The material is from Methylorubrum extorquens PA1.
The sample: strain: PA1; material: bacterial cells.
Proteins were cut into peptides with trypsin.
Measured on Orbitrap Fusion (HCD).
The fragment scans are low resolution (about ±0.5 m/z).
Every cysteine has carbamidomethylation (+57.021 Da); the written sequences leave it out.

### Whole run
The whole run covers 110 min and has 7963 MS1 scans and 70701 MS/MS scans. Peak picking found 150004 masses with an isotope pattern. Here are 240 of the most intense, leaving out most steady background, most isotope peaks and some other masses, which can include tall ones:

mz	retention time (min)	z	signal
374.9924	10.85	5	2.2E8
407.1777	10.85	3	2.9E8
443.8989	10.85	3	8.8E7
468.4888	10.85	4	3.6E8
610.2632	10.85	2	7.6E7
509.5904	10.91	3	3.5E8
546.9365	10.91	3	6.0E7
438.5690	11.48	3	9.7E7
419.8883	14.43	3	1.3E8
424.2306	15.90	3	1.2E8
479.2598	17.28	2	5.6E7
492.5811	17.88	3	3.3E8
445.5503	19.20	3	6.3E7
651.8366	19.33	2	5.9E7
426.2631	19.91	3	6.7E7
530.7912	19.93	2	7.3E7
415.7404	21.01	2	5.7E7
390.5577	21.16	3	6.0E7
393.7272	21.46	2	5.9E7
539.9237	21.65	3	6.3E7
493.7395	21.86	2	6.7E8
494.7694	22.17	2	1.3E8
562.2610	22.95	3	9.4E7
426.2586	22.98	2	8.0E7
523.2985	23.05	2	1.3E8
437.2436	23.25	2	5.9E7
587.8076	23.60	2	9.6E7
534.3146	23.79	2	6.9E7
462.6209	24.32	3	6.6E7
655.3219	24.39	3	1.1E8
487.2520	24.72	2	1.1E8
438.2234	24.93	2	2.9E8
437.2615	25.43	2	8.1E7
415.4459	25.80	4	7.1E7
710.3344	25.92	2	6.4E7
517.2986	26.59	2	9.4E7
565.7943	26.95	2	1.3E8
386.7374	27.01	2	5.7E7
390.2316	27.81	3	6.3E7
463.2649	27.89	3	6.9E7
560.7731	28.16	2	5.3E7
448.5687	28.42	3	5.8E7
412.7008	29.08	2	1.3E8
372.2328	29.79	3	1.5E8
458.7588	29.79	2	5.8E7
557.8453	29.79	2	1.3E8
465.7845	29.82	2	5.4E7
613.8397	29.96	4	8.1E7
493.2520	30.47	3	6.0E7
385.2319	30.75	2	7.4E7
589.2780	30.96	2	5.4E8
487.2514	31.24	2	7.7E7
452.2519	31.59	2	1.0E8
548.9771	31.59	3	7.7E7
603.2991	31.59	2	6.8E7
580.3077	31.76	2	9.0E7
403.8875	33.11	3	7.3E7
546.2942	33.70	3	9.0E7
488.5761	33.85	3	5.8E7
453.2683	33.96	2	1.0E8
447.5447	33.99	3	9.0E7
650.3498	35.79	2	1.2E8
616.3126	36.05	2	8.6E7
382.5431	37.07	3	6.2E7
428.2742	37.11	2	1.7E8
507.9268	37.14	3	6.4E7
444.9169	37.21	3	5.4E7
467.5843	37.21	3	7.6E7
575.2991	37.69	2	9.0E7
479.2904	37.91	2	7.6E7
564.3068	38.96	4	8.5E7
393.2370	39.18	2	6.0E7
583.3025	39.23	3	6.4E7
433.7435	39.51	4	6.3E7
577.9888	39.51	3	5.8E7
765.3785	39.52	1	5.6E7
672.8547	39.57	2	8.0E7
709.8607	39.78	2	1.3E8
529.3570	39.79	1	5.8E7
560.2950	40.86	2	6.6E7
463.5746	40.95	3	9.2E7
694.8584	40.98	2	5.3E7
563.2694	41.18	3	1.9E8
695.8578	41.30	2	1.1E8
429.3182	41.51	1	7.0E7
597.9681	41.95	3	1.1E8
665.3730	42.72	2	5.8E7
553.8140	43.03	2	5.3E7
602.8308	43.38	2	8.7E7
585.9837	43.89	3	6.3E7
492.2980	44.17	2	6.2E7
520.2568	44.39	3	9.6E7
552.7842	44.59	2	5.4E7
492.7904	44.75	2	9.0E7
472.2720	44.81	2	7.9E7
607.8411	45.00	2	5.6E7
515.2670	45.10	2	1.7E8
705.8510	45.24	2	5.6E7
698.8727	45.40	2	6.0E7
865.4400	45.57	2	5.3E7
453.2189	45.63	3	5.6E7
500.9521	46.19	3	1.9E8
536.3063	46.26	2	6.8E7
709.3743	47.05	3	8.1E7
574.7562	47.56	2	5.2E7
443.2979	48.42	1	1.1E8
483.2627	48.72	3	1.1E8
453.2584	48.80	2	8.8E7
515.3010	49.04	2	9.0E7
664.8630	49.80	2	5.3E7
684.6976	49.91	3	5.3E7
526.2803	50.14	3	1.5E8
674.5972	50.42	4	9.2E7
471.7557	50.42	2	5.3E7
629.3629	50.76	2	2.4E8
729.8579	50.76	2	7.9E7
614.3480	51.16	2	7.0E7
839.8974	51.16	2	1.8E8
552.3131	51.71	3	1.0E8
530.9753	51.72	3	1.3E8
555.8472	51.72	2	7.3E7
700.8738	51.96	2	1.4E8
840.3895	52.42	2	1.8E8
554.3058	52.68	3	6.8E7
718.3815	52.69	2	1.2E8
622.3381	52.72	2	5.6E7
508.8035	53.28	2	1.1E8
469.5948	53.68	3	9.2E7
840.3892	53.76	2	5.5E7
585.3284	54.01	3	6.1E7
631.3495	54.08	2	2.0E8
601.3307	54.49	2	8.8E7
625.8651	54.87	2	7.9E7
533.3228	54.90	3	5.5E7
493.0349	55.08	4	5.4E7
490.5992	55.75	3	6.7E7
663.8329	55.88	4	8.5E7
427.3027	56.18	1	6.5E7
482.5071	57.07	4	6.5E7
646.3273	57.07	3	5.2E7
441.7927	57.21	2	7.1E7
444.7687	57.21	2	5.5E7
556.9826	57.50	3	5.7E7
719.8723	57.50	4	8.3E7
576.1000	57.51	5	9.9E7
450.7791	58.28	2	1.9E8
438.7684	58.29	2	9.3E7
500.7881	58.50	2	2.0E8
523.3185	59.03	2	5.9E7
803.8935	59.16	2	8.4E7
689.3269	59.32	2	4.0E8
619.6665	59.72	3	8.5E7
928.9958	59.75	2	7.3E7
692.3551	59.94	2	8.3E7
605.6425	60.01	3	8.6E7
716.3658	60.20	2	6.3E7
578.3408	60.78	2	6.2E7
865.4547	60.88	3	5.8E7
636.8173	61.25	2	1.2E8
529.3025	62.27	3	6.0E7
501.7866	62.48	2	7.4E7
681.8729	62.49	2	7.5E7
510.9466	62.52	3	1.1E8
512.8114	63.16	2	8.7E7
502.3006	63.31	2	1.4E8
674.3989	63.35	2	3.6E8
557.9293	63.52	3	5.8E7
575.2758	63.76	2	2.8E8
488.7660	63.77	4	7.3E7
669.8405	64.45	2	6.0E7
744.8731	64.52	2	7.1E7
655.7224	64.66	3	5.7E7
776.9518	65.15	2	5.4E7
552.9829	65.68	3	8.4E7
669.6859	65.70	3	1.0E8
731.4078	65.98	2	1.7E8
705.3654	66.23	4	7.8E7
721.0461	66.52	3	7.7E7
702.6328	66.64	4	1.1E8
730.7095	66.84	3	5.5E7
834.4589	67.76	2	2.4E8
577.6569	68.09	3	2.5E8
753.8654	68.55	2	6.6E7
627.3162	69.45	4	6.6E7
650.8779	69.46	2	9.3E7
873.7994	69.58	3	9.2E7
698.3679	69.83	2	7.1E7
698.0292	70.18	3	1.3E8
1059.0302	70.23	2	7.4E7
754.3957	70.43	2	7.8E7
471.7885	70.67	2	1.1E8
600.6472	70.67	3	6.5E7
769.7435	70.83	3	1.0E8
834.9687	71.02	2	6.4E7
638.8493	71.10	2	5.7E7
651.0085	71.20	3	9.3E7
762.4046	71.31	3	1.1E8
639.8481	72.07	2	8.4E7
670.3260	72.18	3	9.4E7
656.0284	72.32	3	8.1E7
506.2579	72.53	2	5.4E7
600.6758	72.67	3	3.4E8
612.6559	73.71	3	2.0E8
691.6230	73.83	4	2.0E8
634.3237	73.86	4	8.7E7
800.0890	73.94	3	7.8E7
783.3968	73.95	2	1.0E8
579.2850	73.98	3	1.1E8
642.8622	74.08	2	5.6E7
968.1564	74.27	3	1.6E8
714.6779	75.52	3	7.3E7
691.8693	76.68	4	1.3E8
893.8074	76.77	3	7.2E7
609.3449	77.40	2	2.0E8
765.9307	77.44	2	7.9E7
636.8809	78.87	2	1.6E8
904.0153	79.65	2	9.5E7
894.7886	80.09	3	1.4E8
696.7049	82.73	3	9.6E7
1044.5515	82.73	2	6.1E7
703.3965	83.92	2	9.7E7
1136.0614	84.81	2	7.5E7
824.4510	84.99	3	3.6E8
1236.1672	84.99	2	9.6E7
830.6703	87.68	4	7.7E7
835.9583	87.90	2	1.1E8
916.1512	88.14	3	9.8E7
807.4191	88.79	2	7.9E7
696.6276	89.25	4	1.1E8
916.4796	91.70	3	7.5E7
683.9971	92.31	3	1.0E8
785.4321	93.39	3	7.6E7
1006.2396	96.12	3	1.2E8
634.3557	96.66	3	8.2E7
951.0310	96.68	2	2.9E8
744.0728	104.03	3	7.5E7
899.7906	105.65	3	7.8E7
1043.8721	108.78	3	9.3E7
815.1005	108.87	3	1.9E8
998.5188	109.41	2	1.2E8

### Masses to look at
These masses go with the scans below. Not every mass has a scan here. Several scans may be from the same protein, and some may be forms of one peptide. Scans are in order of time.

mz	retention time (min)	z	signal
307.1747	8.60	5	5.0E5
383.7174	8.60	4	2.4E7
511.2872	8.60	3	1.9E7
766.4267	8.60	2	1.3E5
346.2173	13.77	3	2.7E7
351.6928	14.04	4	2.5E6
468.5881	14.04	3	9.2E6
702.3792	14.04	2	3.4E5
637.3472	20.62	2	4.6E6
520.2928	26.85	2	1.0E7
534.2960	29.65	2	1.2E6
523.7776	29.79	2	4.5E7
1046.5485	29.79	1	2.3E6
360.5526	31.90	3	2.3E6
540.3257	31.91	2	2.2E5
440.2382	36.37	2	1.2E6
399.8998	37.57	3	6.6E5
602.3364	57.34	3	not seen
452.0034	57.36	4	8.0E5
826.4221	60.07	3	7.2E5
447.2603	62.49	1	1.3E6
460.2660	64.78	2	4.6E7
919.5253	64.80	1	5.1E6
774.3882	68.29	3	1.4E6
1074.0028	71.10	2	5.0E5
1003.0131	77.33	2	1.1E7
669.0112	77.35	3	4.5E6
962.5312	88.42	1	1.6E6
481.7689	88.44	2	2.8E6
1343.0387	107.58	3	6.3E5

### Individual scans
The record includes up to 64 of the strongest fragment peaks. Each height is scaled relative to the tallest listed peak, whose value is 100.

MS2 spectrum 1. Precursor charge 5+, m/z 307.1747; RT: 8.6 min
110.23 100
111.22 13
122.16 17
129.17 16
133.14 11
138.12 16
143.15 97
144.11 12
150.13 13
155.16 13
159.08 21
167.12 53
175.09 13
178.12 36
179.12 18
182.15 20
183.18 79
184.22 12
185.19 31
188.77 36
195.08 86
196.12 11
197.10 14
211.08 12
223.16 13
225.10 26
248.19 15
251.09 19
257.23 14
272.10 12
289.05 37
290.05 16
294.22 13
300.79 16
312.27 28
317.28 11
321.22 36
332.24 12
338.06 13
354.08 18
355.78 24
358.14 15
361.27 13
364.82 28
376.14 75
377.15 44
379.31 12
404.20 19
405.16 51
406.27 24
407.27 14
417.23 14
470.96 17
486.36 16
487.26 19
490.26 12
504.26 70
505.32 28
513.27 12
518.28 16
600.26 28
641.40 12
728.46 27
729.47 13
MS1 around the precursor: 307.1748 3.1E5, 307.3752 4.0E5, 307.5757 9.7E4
Ions assigned: 417.23 y3 | 504.26 y4 | 641.40 y5 | 321.22 y5²⁺ | 728.46 y6 | 470.96 y8²⁺ | 143.15 a2 | 110.23 H immonium | 505.32 y4 13C | 729.47 y6 13C
Peptide call: AVQVGHLVSHSNRK, confident, 99%
From: Large ribosomal subunit protein bL28 (rpmB, A9W6T5, Methylorubrum extorquens)

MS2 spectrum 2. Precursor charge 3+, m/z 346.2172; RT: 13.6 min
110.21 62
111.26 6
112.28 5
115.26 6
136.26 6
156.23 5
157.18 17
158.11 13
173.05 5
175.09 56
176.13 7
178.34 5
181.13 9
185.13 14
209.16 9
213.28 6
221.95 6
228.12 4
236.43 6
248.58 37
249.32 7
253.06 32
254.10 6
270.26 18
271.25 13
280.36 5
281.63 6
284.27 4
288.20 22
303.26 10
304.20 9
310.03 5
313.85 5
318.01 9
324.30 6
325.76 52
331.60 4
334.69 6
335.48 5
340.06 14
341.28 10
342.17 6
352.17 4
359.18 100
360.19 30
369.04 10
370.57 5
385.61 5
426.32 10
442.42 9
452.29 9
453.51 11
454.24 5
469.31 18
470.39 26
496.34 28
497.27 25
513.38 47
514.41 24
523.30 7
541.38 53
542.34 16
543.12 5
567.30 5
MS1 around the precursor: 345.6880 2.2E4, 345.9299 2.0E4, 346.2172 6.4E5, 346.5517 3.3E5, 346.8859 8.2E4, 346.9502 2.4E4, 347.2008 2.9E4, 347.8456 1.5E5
Ions assigned: 175.09 y1 | 288.20 y2 | 359.18 y3 | 496.34 y4 | 248.58 y4²⁺ | 567.30 y5 | 284.27 y5²⁺ | 334.69 y6²⁺ | 185.13 b3²⁺ | 470.39 b4 | 541.38 b5 | 452.29 b4-H2O | 523.30 b5-H2O | 270.26 b2 or y2-H2O | 110.21 H immonium | 360.19 y3 13C | 542.34 b5 13C
Peptide call: LRVTAHALR, confident, 99%
From: Large ribosomal subunit protein bL28 (rpmB, A9W6T5, Methylorubrum extorquens)

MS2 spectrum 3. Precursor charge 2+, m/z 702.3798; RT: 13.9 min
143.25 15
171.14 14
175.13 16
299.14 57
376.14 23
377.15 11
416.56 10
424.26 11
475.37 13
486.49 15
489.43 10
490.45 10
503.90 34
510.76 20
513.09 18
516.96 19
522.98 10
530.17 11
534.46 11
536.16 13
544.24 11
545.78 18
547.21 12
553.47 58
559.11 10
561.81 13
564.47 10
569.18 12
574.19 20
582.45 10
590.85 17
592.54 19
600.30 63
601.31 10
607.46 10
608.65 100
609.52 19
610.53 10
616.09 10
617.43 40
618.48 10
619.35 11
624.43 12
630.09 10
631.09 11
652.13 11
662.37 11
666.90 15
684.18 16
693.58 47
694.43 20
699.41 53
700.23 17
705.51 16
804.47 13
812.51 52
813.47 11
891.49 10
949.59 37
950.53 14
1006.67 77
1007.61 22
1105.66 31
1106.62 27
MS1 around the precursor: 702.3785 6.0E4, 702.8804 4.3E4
Relative to scan 1, this peptide measures about 128.09 Da lighter. Shifted by that mass: scan 1's y4 to 376.14 (y3 here), y5 to 513.09 (y4 here), y6 to 600.30 (y5 here).
Ions assigned: 175.13 y1 | 376.14 y3 | 513.09 y4 | 600.30 y5 | 699.41 y6 | 812.51 y7 | 949.59 y8 | 475.37 y8²⁺ | 1006.67 y9 | 503.90 y9²⁺ | 1105.66 y10 | 553.47 y10²⁺ | 617.43 y11²⁺ | 666.90 y12²⁺ | 171.14 b2 | 299.14 b3 | 592.54 b6 | 705.51 b7 | 804.47 b8 | 891.49 b9 | 143.25 a2 | 693.58 p-H2O²⁺ | 601.31 y5 13C | 700.23 y6 13C | 813.47 y7 13C | 950.53 y8 13C | 1007.61 y9 13C | 1106.62 y10 13C
Peptide call: AVQVGHLVSHSNR, confident, 99%
From: Large ribosomal subunit protein bL28 (rpmB, A9W6T5, Methylorubrum extorquens)

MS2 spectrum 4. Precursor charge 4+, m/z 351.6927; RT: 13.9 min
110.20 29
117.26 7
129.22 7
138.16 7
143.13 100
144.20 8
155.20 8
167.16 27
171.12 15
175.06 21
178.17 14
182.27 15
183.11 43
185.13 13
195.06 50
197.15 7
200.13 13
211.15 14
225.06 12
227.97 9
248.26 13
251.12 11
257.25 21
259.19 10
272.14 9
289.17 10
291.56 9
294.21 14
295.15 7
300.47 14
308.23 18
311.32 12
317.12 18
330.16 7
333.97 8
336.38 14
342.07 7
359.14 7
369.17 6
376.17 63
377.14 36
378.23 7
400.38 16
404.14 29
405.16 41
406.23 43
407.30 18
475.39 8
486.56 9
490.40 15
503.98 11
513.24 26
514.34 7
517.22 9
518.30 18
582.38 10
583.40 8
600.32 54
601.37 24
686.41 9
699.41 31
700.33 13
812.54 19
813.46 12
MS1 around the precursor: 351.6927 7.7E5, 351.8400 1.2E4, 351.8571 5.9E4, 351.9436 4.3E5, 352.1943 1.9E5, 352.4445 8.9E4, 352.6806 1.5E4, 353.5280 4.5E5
The same neutral mass as scan 3, in a different charge state and at about the same time. Recurring here: that scan's y1, y3, y4, y5, y6, y7, y8²⁺ and y9²⁺.
Ions assigned: 175.06 y1 | 289.17 y2 | 376.17 y3 | 513.24 y4 | 257.25 y4²⁺ | 600.32 y5 | 699.41 y6 | 812.54 y7 | 475.39 y8²⁺ | 503.98 y9²⁺ | 171.12 b2 | 272.14 y2-NH3 | 359.14 y3-NH3 | 143.13 a2 | 110.20 H immonium | 514.34 y4 13C | 601.37 y5 13C | 700.33 y6 13C | 813.46 y7 13C
Peptide call: AVQVGHLVSHSNR, confident, 99%
From: Large ribosomal subunit protein bL28 (rpmB, A9W6T5, Methylorubrum extorquens)

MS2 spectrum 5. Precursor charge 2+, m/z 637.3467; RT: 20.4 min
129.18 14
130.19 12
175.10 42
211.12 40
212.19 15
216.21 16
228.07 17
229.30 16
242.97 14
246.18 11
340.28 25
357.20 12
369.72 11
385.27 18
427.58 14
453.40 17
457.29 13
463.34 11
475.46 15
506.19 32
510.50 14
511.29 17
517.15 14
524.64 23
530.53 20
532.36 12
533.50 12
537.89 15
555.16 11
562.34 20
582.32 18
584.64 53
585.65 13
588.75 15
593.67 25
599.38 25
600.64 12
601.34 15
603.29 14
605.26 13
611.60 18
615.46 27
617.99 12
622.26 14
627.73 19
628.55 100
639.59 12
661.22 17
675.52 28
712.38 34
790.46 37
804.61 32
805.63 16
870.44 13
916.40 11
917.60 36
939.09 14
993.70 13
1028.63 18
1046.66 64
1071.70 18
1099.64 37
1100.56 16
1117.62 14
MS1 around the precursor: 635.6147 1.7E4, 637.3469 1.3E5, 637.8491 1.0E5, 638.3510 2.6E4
Ions assigned: 175.10 y1 | 246.18 y2 | 475.46 y4 | 562.34 y5 | 675.52 y6 | 804.61 y7 | 917.60 y8 | 1046.66 y9 | 357.20 b3 | 599.38 b5 | 712.38 b6 | 1028.63 b9 | 1099.64 b10 | 457.29 y4-H2O | 211.12 b2-NH3 | 340.28 b3-NH3 | 453.40 b4-NH3 | 582.32 b5-NH3 | 628.55 p-H2O²⁺ | 805.63 y7 13C | 1100.56 b10 13C
Peptide call: AREIELSQTAR, confident, 99%
From: Large ribosomal subunit protein bL28 (rpmB, A9W6T5, Methylorubrum extorquens)

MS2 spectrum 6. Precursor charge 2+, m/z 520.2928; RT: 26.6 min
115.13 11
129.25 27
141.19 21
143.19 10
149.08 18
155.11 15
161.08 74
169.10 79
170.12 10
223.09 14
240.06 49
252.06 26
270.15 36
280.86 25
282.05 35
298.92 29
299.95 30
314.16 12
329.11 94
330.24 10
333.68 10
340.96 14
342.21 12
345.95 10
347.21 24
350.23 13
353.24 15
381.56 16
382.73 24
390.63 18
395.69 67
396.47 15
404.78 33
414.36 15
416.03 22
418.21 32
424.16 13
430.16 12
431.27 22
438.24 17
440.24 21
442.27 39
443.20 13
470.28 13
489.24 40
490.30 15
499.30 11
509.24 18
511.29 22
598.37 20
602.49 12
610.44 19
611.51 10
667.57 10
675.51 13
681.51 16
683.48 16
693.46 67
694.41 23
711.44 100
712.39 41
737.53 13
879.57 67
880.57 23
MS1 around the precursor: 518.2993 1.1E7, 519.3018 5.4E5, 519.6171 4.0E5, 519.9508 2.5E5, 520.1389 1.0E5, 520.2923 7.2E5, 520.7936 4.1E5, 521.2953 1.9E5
Ions assigned: 161.08 y2 | 329.11 y4 | 430.16 y5 | 598.37 y7 | 442.27 b4 | 270.15 b5²⁺ | 610.44 b6 | 711.44 b7 | 404.78 b8²⁺ | 879.57 b9 | 424.16 b4-H2O | 414.36 a4 | 443.20 b4 13C | 611.51 b6 13C | 712.39 b7 13C | 880.57 b9 13C
Peptide call: KIAEPATPAAA, confident, 99%
From: Large ribosomal subunit protein bL28 (rpmB, A9W6T5, Methylorubrum extorquens)

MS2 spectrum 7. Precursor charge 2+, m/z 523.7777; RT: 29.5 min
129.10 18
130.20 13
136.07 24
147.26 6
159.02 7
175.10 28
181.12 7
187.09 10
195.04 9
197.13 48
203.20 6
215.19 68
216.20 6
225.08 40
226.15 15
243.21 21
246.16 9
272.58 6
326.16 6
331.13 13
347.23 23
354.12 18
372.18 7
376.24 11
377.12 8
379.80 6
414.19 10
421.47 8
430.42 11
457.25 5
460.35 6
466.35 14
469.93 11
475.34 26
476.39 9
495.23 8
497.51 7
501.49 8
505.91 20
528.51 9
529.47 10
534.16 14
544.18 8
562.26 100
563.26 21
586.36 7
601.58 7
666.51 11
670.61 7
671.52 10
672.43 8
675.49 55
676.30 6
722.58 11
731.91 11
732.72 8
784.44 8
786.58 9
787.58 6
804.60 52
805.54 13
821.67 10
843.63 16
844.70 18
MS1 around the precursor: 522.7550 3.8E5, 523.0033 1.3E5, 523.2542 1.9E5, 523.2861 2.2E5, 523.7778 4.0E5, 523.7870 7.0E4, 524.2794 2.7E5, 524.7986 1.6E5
Against scan 5, the neutral mass is about 227.14 Da lighter. The peaks in common include that scan's y1, y2, y4, y5, y6 and y7. Moved by the same mass: that scan's b5 to 372.18 (b3 here).
Ions assigned: 175.10 y1 | 246.16 y2 | 347.23 y3 | 475.34 y4 | 562.26 y5 | 675.49 y6 | 804.60 y7 | 243.21 b2 | 372.18 b3 | 225.08 b2-H2O | 784.44 b7-NH3 | 215.19 a2 | 476.39 y4 13C | 563.26 y5 13C | 676.30 y6 13C | 805.54 y7 13C
Peptide call: EIELSQTAR, confident, 99%
From: Large ribosomal subunit protein bL28 (rpmB, A9W6T5, Methylorubrum extorquens)

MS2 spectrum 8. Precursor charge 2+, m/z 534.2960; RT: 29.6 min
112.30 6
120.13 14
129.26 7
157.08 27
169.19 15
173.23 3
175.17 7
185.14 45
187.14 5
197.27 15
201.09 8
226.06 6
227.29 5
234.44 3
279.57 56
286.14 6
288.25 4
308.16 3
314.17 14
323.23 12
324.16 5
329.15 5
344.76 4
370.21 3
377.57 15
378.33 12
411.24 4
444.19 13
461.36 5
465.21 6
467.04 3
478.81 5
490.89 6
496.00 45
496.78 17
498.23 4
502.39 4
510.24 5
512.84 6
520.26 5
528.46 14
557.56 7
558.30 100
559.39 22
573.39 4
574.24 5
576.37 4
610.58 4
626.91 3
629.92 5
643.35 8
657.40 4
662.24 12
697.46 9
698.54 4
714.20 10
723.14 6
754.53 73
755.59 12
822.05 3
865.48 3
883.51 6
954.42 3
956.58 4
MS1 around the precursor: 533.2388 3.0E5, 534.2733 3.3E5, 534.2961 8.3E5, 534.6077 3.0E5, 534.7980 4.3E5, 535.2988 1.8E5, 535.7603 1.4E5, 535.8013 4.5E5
Ions assigned: 175.17 y1 | 461.36 y5 | 558.30 y6 | 279.57 y6²⁺ | 657.40 y7 | 754.53 y8 | 883.51 y9 | 954.42 y10 | 185.14 b2 | 314.17 b3 | 411.24 b4 | 510.24 b5 | 444.19 y5-NH3 | 286.14 a3 | 157.08 y1-H2O or a2 | 559.39 y6 13C | 755.59 y8 13C
Peptide call: LAEPVPGGATR, confident, 99%
From: Bifunctional enzyme IspD/IspF (ispDF, A0AAX3WBI1, Methylorubrum extorquens)

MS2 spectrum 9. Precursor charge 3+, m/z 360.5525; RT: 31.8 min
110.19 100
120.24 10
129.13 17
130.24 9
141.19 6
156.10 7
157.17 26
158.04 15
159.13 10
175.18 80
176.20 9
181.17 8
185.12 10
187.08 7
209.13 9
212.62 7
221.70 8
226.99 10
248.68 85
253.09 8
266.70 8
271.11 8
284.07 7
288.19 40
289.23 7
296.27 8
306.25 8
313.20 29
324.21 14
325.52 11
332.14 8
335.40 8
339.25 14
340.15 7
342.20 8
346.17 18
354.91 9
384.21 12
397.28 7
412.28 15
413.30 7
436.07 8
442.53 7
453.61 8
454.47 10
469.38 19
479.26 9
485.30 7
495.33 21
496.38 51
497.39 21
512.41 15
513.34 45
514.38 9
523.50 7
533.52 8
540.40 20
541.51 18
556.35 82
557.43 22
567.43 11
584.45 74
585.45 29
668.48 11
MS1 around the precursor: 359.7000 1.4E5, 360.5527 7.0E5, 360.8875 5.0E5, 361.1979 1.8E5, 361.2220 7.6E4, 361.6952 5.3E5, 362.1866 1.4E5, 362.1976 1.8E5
Against scan 2, the neutral mass is about 43.01 Da heavier. The peaks in common include that scan's y1, y2, y4, y4²⁺ and y5. Moved by the same mass: that scan's b4 to 513.34, b5 to 584.45.
Ions assigned: 175.18 y1 | 288.19 y2 | 496.38 y4 | 248.68 y4²⁺ | 567.43 y5 | 668.48 y6 | 313.20 b2 | 412.28 b3 | 513.34 b4 | 584.45 b5 | 342.20 y3-NH3 | 495.33 b4-H2O | 129.13 a1 | 354.91 p-H2O³⁺ | 110.19 H immonium | 497.39 y4 13C | 514.38 b4 13C | 585.45 b5 13C
Peptide call: (carb)-LRVTAHALR, probable, 85%
From: Large ribosomal subunit protein bL28 (rpmB, A9W6T5, Methylorubrum extorquens)

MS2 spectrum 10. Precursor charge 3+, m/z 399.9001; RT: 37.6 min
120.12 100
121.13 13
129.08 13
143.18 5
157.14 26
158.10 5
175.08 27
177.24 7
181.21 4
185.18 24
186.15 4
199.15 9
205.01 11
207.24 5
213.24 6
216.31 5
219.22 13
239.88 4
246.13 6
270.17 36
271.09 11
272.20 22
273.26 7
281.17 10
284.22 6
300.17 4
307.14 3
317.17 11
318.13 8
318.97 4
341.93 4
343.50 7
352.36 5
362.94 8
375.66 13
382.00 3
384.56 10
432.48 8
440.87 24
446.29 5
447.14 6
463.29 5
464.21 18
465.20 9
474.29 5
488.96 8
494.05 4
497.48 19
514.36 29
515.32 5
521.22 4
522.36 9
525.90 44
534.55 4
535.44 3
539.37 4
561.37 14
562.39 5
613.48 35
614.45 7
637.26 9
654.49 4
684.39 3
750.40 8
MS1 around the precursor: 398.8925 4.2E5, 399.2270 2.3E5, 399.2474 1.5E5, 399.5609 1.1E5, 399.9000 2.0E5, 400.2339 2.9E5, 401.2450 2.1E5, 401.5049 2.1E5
Ions assigned: 175.08 y1 | 539.37 y4 | 270.17 y4²⁺ | 654.49 y5 | 384.56 y6²⁺ | 440.87 y7²⁺ | 497.48 y8²⁺ | 525.90 y9²⁺ | 205.01 b2 | 157.14 y1-H2O | 522.36 y4-NH3 | 300.17 b3-H2O | 120.12 F immonium
Peptide call: FGLLLDAHRR, confident, 99%
From: Bifunctional enzyme IspD/IspF (ispDF, A0AAX3WBI1, Methylorubrum extorquens)

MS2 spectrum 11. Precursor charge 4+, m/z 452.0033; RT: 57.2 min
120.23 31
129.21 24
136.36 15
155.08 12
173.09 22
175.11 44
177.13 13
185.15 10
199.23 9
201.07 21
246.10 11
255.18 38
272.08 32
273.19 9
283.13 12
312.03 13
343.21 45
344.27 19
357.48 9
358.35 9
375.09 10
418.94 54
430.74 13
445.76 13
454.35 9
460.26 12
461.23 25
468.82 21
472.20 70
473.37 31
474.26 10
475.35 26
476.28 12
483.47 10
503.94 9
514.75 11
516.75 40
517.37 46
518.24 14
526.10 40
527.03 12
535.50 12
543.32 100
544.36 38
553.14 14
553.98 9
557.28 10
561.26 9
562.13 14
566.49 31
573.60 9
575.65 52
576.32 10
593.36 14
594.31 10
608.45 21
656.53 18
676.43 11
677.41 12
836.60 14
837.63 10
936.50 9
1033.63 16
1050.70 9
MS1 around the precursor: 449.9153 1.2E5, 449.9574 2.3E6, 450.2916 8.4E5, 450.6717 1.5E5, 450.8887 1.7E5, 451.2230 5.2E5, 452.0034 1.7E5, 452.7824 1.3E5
Ions assigned: 175.11 y1 | 272.08 y2 | 343.21 y3 | 472.20 y4 | 543.32 y5 | 656.53 y6 | 608.45 b6 | 836.60 b8 | 418.94 b8²⁺ | 475.35 b9²⁺ | 1050.70 b10 | 526.10 b10²⁺ | 575.65 b11²⁺ | 516.75 b10-H2O²⁺ | 566.49 b11-H2O²⁺ | 544.36 y5 13C
Peptide call: GGKIDHLDITVLAEAPR, confident, 99%
From: Bifunctional enzyme IspD/IspF (ispDF, A0AAX3WBI1, Methylorubrum extorquens)

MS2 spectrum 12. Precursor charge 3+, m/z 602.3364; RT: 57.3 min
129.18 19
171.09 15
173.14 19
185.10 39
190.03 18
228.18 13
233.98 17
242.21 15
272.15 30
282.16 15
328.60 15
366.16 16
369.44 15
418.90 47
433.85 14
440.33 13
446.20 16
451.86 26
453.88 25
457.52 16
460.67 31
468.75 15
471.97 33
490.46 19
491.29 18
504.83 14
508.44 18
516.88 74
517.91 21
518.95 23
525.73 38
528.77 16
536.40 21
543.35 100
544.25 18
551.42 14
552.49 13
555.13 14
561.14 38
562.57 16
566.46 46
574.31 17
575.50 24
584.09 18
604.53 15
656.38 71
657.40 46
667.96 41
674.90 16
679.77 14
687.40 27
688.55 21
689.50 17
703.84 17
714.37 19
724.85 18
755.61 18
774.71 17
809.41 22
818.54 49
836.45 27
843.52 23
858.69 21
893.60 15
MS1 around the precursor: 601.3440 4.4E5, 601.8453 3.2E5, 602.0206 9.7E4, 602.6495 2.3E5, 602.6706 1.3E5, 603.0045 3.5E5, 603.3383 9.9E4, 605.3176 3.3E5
The same neutral mass as scan 11, in a different charge state and at about the same time. Recurring here: scan 11's b8, b8²⁺, b10²⁺, b11²⁺, y2, y5 and y6.
Ions assigned: 272.15 y2 | 543.35 y5 | 656.38 y6 | 667.96 y12²⁺ | 836.45 b8 | 418.90 b8²⁺ | 525.73 b10²⁺ | 575.50 b11²⁺ | 516.88 b10-H2O²⁺ | 566.46 b11-H2O²⁺ | 544.25 y5 13C
Peptide call: GGKIDHLDITVLAEAPR, probable, 90%
From: Bifunctional enzyme IspD/IspF (ispDF, A0AAX3WBI1, Methylorubrum extorquens)

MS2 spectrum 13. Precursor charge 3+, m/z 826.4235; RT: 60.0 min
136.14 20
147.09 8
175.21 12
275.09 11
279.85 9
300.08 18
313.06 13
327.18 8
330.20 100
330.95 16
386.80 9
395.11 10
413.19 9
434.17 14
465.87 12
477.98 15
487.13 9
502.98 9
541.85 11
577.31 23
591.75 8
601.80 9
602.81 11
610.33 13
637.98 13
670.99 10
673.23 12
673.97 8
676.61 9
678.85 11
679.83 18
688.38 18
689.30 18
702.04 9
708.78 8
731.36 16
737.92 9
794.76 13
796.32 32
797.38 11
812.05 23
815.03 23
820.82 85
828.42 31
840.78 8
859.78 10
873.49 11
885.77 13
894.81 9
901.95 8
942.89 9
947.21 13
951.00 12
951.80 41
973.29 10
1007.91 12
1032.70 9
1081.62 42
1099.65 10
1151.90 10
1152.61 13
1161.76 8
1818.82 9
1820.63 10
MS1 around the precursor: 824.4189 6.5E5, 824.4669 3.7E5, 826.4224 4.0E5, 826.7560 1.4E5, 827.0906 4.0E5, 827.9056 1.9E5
Ions assigned: 175.21 y1 | 279.85 y4²⁺ | 330.20 y5²⁺ | 602.81 y10²⁺ | 708.78 y12²⁺ | 951.00 y16²⁺ | 577.31 b4 | 637.98 b10²⁺ | 688.38 b11²⁺ | 1818.82 b15 | 1151.90 b19²⁺ | 300.08 b2-NH3 | 951.80 b16-H2O²⁺ | 873.49 a7 | 679.83 b11-NH3²⁺ or b11-H2O²⁺ | 1007.91 y17²⁺ or b17-H2O²⁺ | 820.82 p-H2O³⁺
Peptide call: CRFLPNLCNVTLQSDTLNRR, confident, 99%
From: Large ribosomal subunit protein bL28 (rpmB, A9W6T5, Methylorubrum extorquens)

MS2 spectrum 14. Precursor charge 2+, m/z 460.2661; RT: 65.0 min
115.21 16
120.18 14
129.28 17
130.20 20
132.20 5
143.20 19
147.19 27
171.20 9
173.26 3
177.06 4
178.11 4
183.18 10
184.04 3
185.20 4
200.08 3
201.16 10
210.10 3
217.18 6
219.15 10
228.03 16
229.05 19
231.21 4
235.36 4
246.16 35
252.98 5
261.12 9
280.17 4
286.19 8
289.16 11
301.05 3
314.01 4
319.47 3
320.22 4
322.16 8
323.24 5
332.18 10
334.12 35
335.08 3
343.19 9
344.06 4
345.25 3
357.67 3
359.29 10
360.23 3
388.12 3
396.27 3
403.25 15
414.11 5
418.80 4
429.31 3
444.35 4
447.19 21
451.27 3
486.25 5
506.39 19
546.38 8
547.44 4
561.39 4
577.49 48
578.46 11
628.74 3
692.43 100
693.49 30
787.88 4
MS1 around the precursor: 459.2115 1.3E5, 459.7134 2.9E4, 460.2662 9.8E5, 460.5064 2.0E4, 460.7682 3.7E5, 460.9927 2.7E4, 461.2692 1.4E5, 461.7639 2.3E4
Ions assigned: 147.19 y1 | 246.16 y2 | 359.29 y3 | 506.39 y4 | 577.49 y5 | 289.16 y5²⁺ | 692.43 y6 | 403.25 y7²⁺ | 115.21 b2 | 228.03 b3 | 343.19 b4 | 561.39 b6 | 130.20 y1-NH3 | 210.10 b3-H2O | 396.27 b5-H2O | 200.08 a3 | 120.18 F immonium | 360.23 y3 13C | 578.46 y5 13C | 693.49 y6 13C
Peptide call: GGLDAFLVK, confident, 99%
From: Large ribosomal subunit protein bL28 (rpmB, A9W6T5, Methylorubrum extorquens)

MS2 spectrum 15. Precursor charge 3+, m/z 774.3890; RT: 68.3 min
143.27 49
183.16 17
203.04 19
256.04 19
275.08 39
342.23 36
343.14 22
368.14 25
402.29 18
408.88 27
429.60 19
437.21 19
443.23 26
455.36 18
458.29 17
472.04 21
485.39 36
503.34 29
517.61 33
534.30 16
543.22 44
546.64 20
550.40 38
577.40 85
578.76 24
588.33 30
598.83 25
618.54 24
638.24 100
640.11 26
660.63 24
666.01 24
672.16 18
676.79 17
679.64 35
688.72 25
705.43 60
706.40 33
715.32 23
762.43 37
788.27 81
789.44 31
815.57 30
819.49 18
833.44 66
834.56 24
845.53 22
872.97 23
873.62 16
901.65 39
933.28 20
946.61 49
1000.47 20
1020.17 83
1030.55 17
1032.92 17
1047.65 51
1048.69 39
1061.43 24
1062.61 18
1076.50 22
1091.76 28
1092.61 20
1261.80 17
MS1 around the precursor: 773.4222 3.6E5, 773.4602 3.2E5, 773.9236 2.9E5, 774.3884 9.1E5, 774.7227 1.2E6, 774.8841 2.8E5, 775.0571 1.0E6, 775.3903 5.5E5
Compared with scan 13, the neutral mass is about 156.10 Da lighter. The peaks in common include that scan's b4, b10²⁺ and b11²⁺. Shifted by that mass, divided by the ion's charge: scan 13's y16²⁺ to 872.97 (y15²⁺ here).
Ions assigned: 402.29 y3 | 503.34 y4 | 618.54 y5 | 705.43 y6 | 833.44 y7 | 946.61 y8 | 1047.65 y9 | 872.97 y15²⁺ | 577.40 b4 | 901.65 b7 | 588.33 b9²⁺ | 638.24 b10²⁺ | 688.72 b11²⁺ | 485.39 y4-H2O | 679.64 b11-H2O²⁺ | 706.40 y6 13C | 834.56 y7 13C | 1048.69 y9 13C
Peptide call: CRFLPNLCNVTLQSDTLNR, confident, 99%
From: Large ribosomal subunit protein bL28 (rpmB, A9W6T5, Methylorubrum extorquens)

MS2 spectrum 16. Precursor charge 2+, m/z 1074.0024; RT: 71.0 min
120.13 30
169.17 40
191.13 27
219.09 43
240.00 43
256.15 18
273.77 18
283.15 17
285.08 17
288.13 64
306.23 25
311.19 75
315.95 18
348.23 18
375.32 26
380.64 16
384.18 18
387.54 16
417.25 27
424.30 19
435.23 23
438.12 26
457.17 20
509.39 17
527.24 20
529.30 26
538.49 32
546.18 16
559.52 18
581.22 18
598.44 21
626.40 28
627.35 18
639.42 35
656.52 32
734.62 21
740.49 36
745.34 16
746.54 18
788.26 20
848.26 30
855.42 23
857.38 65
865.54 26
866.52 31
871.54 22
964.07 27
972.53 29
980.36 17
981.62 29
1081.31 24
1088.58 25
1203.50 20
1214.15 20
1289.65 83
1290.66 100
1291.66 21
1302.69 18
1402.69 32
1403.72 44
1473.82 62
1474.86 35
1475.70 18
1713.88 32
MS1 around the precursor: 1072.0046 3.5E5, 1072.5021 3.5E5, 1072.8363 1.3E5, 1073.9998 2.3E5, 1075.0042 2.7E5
Ions assigned: 375.32 y3 | 538.49 y4 | 639.42 y5 | 740.49 y6 | 871.54 y7 | 972.53 y8 | 1289.65 y11 | 1402.69 y12 | 1473.82 y13 | 857.38 y16²⁺ | 219.09 b2 | 306.23 b3 | 435.23 b4 | 745.34 b8 | 288.13 b3-H2O | 417.25 b4-H2O | 191.13 a2 | 120.13 F immonium | 1474.86 y13 13C
Peptide call: AFSEPAAAISDDTMTTYVTR, confident, 99%
From: Bifunctional enzyme IspD/IspF (ispDF, A0AAX3WBI1, Methylorubrum extorquens)

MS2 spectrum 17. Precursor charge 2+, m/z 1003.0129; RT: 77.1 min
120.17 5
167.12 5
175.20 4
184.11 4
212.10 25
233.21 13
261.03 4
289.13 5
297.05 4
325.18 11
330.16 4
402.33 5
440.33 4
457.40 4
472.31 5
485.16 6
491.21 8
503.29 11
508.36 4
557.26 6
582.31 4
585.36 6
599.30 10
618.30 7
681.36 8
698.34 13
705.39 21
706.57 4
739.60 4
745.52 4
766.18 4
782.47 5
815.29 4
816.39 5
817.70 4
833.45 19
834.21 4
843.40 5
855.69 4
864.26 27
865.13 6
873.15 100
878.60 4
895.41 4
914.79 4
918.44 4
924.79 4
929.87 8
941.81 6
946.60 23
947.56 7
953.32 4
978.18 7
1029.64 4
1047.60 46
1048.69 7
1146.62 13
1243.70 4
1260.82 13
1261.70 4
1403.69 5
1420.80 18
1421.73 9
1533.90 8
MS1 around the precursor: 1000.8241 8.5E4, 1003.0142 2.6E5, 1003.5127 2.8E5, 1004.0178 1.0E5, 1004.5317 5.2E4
Relative to scan 15, this peptide measures about 316.13 Da lighter. Shared peaks include scan 15's y3, y4, y5, y6, y7, y8, y9 and y15²⁺. Moved by the same mass: scan 15's b4 to 261.03 (b2 here), b7 to 585.36 (b5 here).
Ions assigned: 175.20 y1 | 289.13 y2 | 402.33 y3 | 503.29 y4 | 618.30 y5 | 705.39 y6 | 833.45 y7 | 946.60 y8 | 1047.60 y9 | 1146.62 y10 | 1260.82 y11 | 1420.80 y12 | 1533.90 y13 | 873.15 y15²⁺ | 261.03 b2 | 472.31 b4 | 585.36 b5 | 745.52 b6 | 816.39 y7-NH3 | 1029.64 y9-H2O | 1243.70 y11-NH3 | 1403.69 y12-NH3 | 864.26 y15-H2O²⁺ | 233.21 a2 | 330.16 a3 | 557.26 a5 | 706.57 y6 13C | 947.56 y8 13C | 1048.69 y9 13C | 1261.70 y11 13C | 1421.73 y12 13C
Peptide call: FLPNLCNVTLQSDTLNR, confident, 99%
From: Large ribosomal subunit protein bL28 (rpmB, A9W6T5, Methylorubrum extorquens)

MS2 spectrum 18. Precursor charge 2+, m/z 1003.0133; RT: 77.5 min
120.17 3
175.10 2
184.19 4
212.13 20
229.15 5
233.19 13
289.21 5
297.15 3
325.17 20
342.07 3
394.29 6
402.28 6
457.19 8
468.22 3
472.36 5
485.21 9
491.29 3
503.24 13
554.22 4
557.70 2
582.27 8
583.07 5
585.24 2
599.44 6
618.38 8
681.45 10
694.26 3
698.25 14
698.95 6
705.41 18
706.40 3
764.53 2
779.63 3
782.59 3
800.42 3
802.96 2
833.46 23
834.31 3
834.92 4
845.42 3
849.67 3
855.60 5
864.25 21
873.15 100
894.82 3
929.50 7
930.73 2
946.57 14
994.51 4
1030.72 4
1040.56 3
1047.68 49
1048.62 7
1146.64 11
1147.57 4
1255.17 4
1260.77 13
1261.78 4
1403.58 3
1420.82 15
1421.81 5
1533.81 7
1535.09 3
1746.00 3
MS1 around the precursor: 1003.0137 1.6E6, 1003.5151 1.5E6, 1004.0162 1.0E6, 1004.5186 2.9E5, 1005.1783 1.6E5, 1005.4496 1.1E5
The same precursor as scan 17 and at about the same time. Shared peaks include that scan's y7, y8, y9, y10, y11, y12, y13 and y15²⁺.
Ions assigned: 175.10 y1 | 289.21 y2 | 402.28 y3 | 503.24 y4 | 618.38 y5 | 705.41 y6 | 833.46 y7 | 946.57 y8 | 1047.68 y9 | 1146.64 y10 | 1260.77 y11 | 1420.82 y12 | 1533.81 y13 | 873.15 y15²⁺ | 472.36 b4 | 485.21 y4-H2O | 864.25 y15-H2O²⁺ | 233.19 a2 | 706.40 y6 13C | 834.31 y7 13C | 1048.62 y9 13C | 1147.57 y10 13C | 1261.78 y11 13C | 1421.81 y12 13C
Peptide call: FLPNLCNVTLQSDTLNR, confident, 99%
From: Large ribosomal subunit protein bL28 (rpmB, A9W6T5, Methylorubrum extorquens)

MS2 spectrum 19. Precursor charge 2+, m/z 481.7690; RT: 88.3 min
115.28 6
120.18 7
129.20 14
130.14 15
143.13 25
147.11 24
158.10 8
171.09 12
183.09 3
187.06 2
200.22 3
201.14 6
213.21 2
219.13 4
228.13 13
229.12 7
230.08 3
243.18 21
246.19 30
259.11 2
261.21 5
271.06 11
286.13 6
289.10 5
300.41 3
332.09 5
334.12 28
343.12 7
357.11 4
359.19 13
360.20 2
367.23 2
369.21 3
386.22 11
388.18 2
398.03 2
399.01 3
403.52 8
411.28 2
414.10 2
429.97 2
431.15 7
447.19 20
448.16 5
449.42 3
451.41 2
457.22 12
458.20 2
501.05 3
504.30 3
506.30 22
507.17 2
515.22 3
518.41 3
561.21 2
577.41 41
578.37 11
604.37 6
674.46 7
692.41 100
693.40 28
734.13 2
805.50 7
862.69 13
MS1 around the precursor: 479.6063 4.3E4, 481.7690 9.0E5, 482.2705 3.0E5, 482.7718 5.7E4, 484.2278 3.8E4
Against scan 14, this peptide measures about 43.01 Da heavier. The peaks in common include that scan's y1, y2, y3, y4, y5 and y6. Moved by the same mass: that scan's b2 to 158.10, b3 to 271.06, b4 to 386.22, b6 to 604.37.
Ions assigned: 147.11 y1 | 246.19 y2 | 359.19 y3 | 506.30 y4 | 577.41 y5 | 692.41 y6 | 805.50 y7 | 862.69 y8 | 158.10 b2 | 271.06 b3 | 386.22 b4 | 457.22 b5 | 604.37 b6 | 129.20 y1-H2O | 228.13 y2-H2O | 674.46 y6-H2O | 243.18 a3 | 130.14 a2 or y1-NH3 | 120.18 F immonium | 360.20 y3 13C | 458.20 b5 13C | 507.17 y4 13C | 578.37 y5 13C | 693.40 y6 13C
Peptide call: (carb)-GGLDAFLVK, probable, 90%
From: Large ribosomal subunit protein bL28 (rpmB, A9W6T5, Methylorubrum extorquens)

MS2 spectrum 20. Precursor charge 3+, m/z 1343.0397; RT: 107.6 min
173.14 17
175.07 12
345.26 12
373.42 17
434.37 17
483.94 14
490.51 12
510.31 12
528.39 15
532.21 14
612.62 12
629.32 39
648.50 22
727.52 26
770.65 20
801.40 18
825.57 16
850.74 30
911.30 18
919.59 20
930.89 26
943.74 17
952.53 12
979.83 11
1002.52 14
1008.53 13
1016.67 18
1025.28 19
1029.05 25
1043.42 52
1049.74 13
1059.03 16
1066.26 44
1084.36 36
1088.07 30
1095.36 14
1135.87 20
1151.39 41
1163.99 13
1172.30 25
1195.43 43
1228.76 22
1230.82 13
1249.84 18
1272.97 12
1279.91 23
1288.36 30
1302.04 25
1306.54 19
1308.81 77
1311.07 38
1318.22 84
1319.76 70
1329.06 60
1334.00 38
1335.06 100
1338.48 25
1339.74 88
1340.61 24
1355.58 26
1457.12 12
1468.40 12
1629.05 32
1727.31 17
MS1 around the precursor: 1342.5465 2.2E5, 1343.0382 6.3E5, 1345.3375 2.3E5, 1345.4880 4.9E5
Ions assigned: no ion series assigned
Peptide call: unknown

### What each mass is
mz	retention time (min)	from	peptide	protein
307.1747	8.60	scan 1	AVQVGHLVSHSNRK	rpmB
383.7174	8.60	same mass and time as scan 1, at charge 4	AVQVGHLVSHSNRK	rpmB
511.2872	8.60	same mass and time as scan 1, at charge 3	AVQVGHLVSHSNRK	rpmB
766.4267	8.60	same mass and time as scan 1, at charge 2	AVQVGHLVSHSNRK	rpmB
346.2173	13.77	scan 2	LRVTAHALR	rpmB
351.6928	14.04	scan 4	AVQVGHLVSHSNR	rpmB
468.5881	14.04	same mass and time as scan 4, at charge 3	AVQVGHLVSHSNR	rpmB
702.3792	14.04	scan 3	AVQVGHLVSHSNR	rpmB
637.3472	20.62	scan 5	AREIELSQTAR	rpmB
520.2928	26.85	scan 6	KIAEPATPAAA	rpmB
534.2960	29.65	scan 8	LAEPVPGGATR	ispDF
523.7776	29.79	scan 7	EIELSQTAR	rpmB
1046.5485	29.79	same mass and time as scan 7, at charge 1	EIELSQTAR	rpmB
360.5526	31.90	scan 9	(carb)-LRVTAHALR	rpmB
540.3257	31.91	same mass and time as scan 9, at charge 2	(carb)-LRVTAHALR	rpmB
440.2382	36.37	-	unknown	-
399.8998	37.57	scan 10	FGLLLDAHRR	ispDF
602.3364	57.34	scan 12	GGKIDHLDITVLAEAPR	ispDF
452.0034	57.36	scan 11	GGKIDHLDITVLAEAPR	ispDF
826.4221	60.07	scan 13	CRFLPNLCNVTLQSDTLNRR	rpmB
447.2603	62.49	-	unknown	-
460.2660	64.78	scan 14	GGLDAFLVK	rpmB
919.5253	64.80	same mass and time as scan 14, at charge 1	GGLDAFLVK	rpmB
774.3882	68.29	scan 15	CRFLPNLCNVTLQSDTLNR	rpmB
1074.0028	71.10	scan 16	AFSEPAAAISDDTMTTYVTR	ispDF
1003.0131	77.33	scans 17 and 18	FLPNLCNVTLQSDTLNR	rpmB
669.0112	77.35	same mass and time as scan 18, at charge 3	FLPNLCNVTLQSDTLNR	rpmB
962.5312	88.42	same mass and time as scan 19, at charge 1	(carb)-GGLDAFLVK	rpmB
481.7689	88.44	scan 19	(carb)-GGLDAFLVK	rpmB
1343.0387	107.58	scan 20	unknown	-

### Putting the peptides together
- Scans 1, 2, 3, 4, 5, 6, 7, 9, 13, 14, 15, 17, 18 and 19: 10 peptides of Large ribosomal subunit protein bL28 (rpmB, A9W6T5, Methylorubrum extorquens). These scans cover residues 11-24, 27-46, 49-57, 63-82 and 91-101 of its 101 residues.
- Scans 8, 10, 11, 12 and 16: 4 peptides of Bifunctional enzyme IspD/IspF (ispDF, A0AAX3WBI1, Methylorubrum extorquens). These scans cover residues 91-101, 192-201, 253-272 and 358-374 of its 444 residues.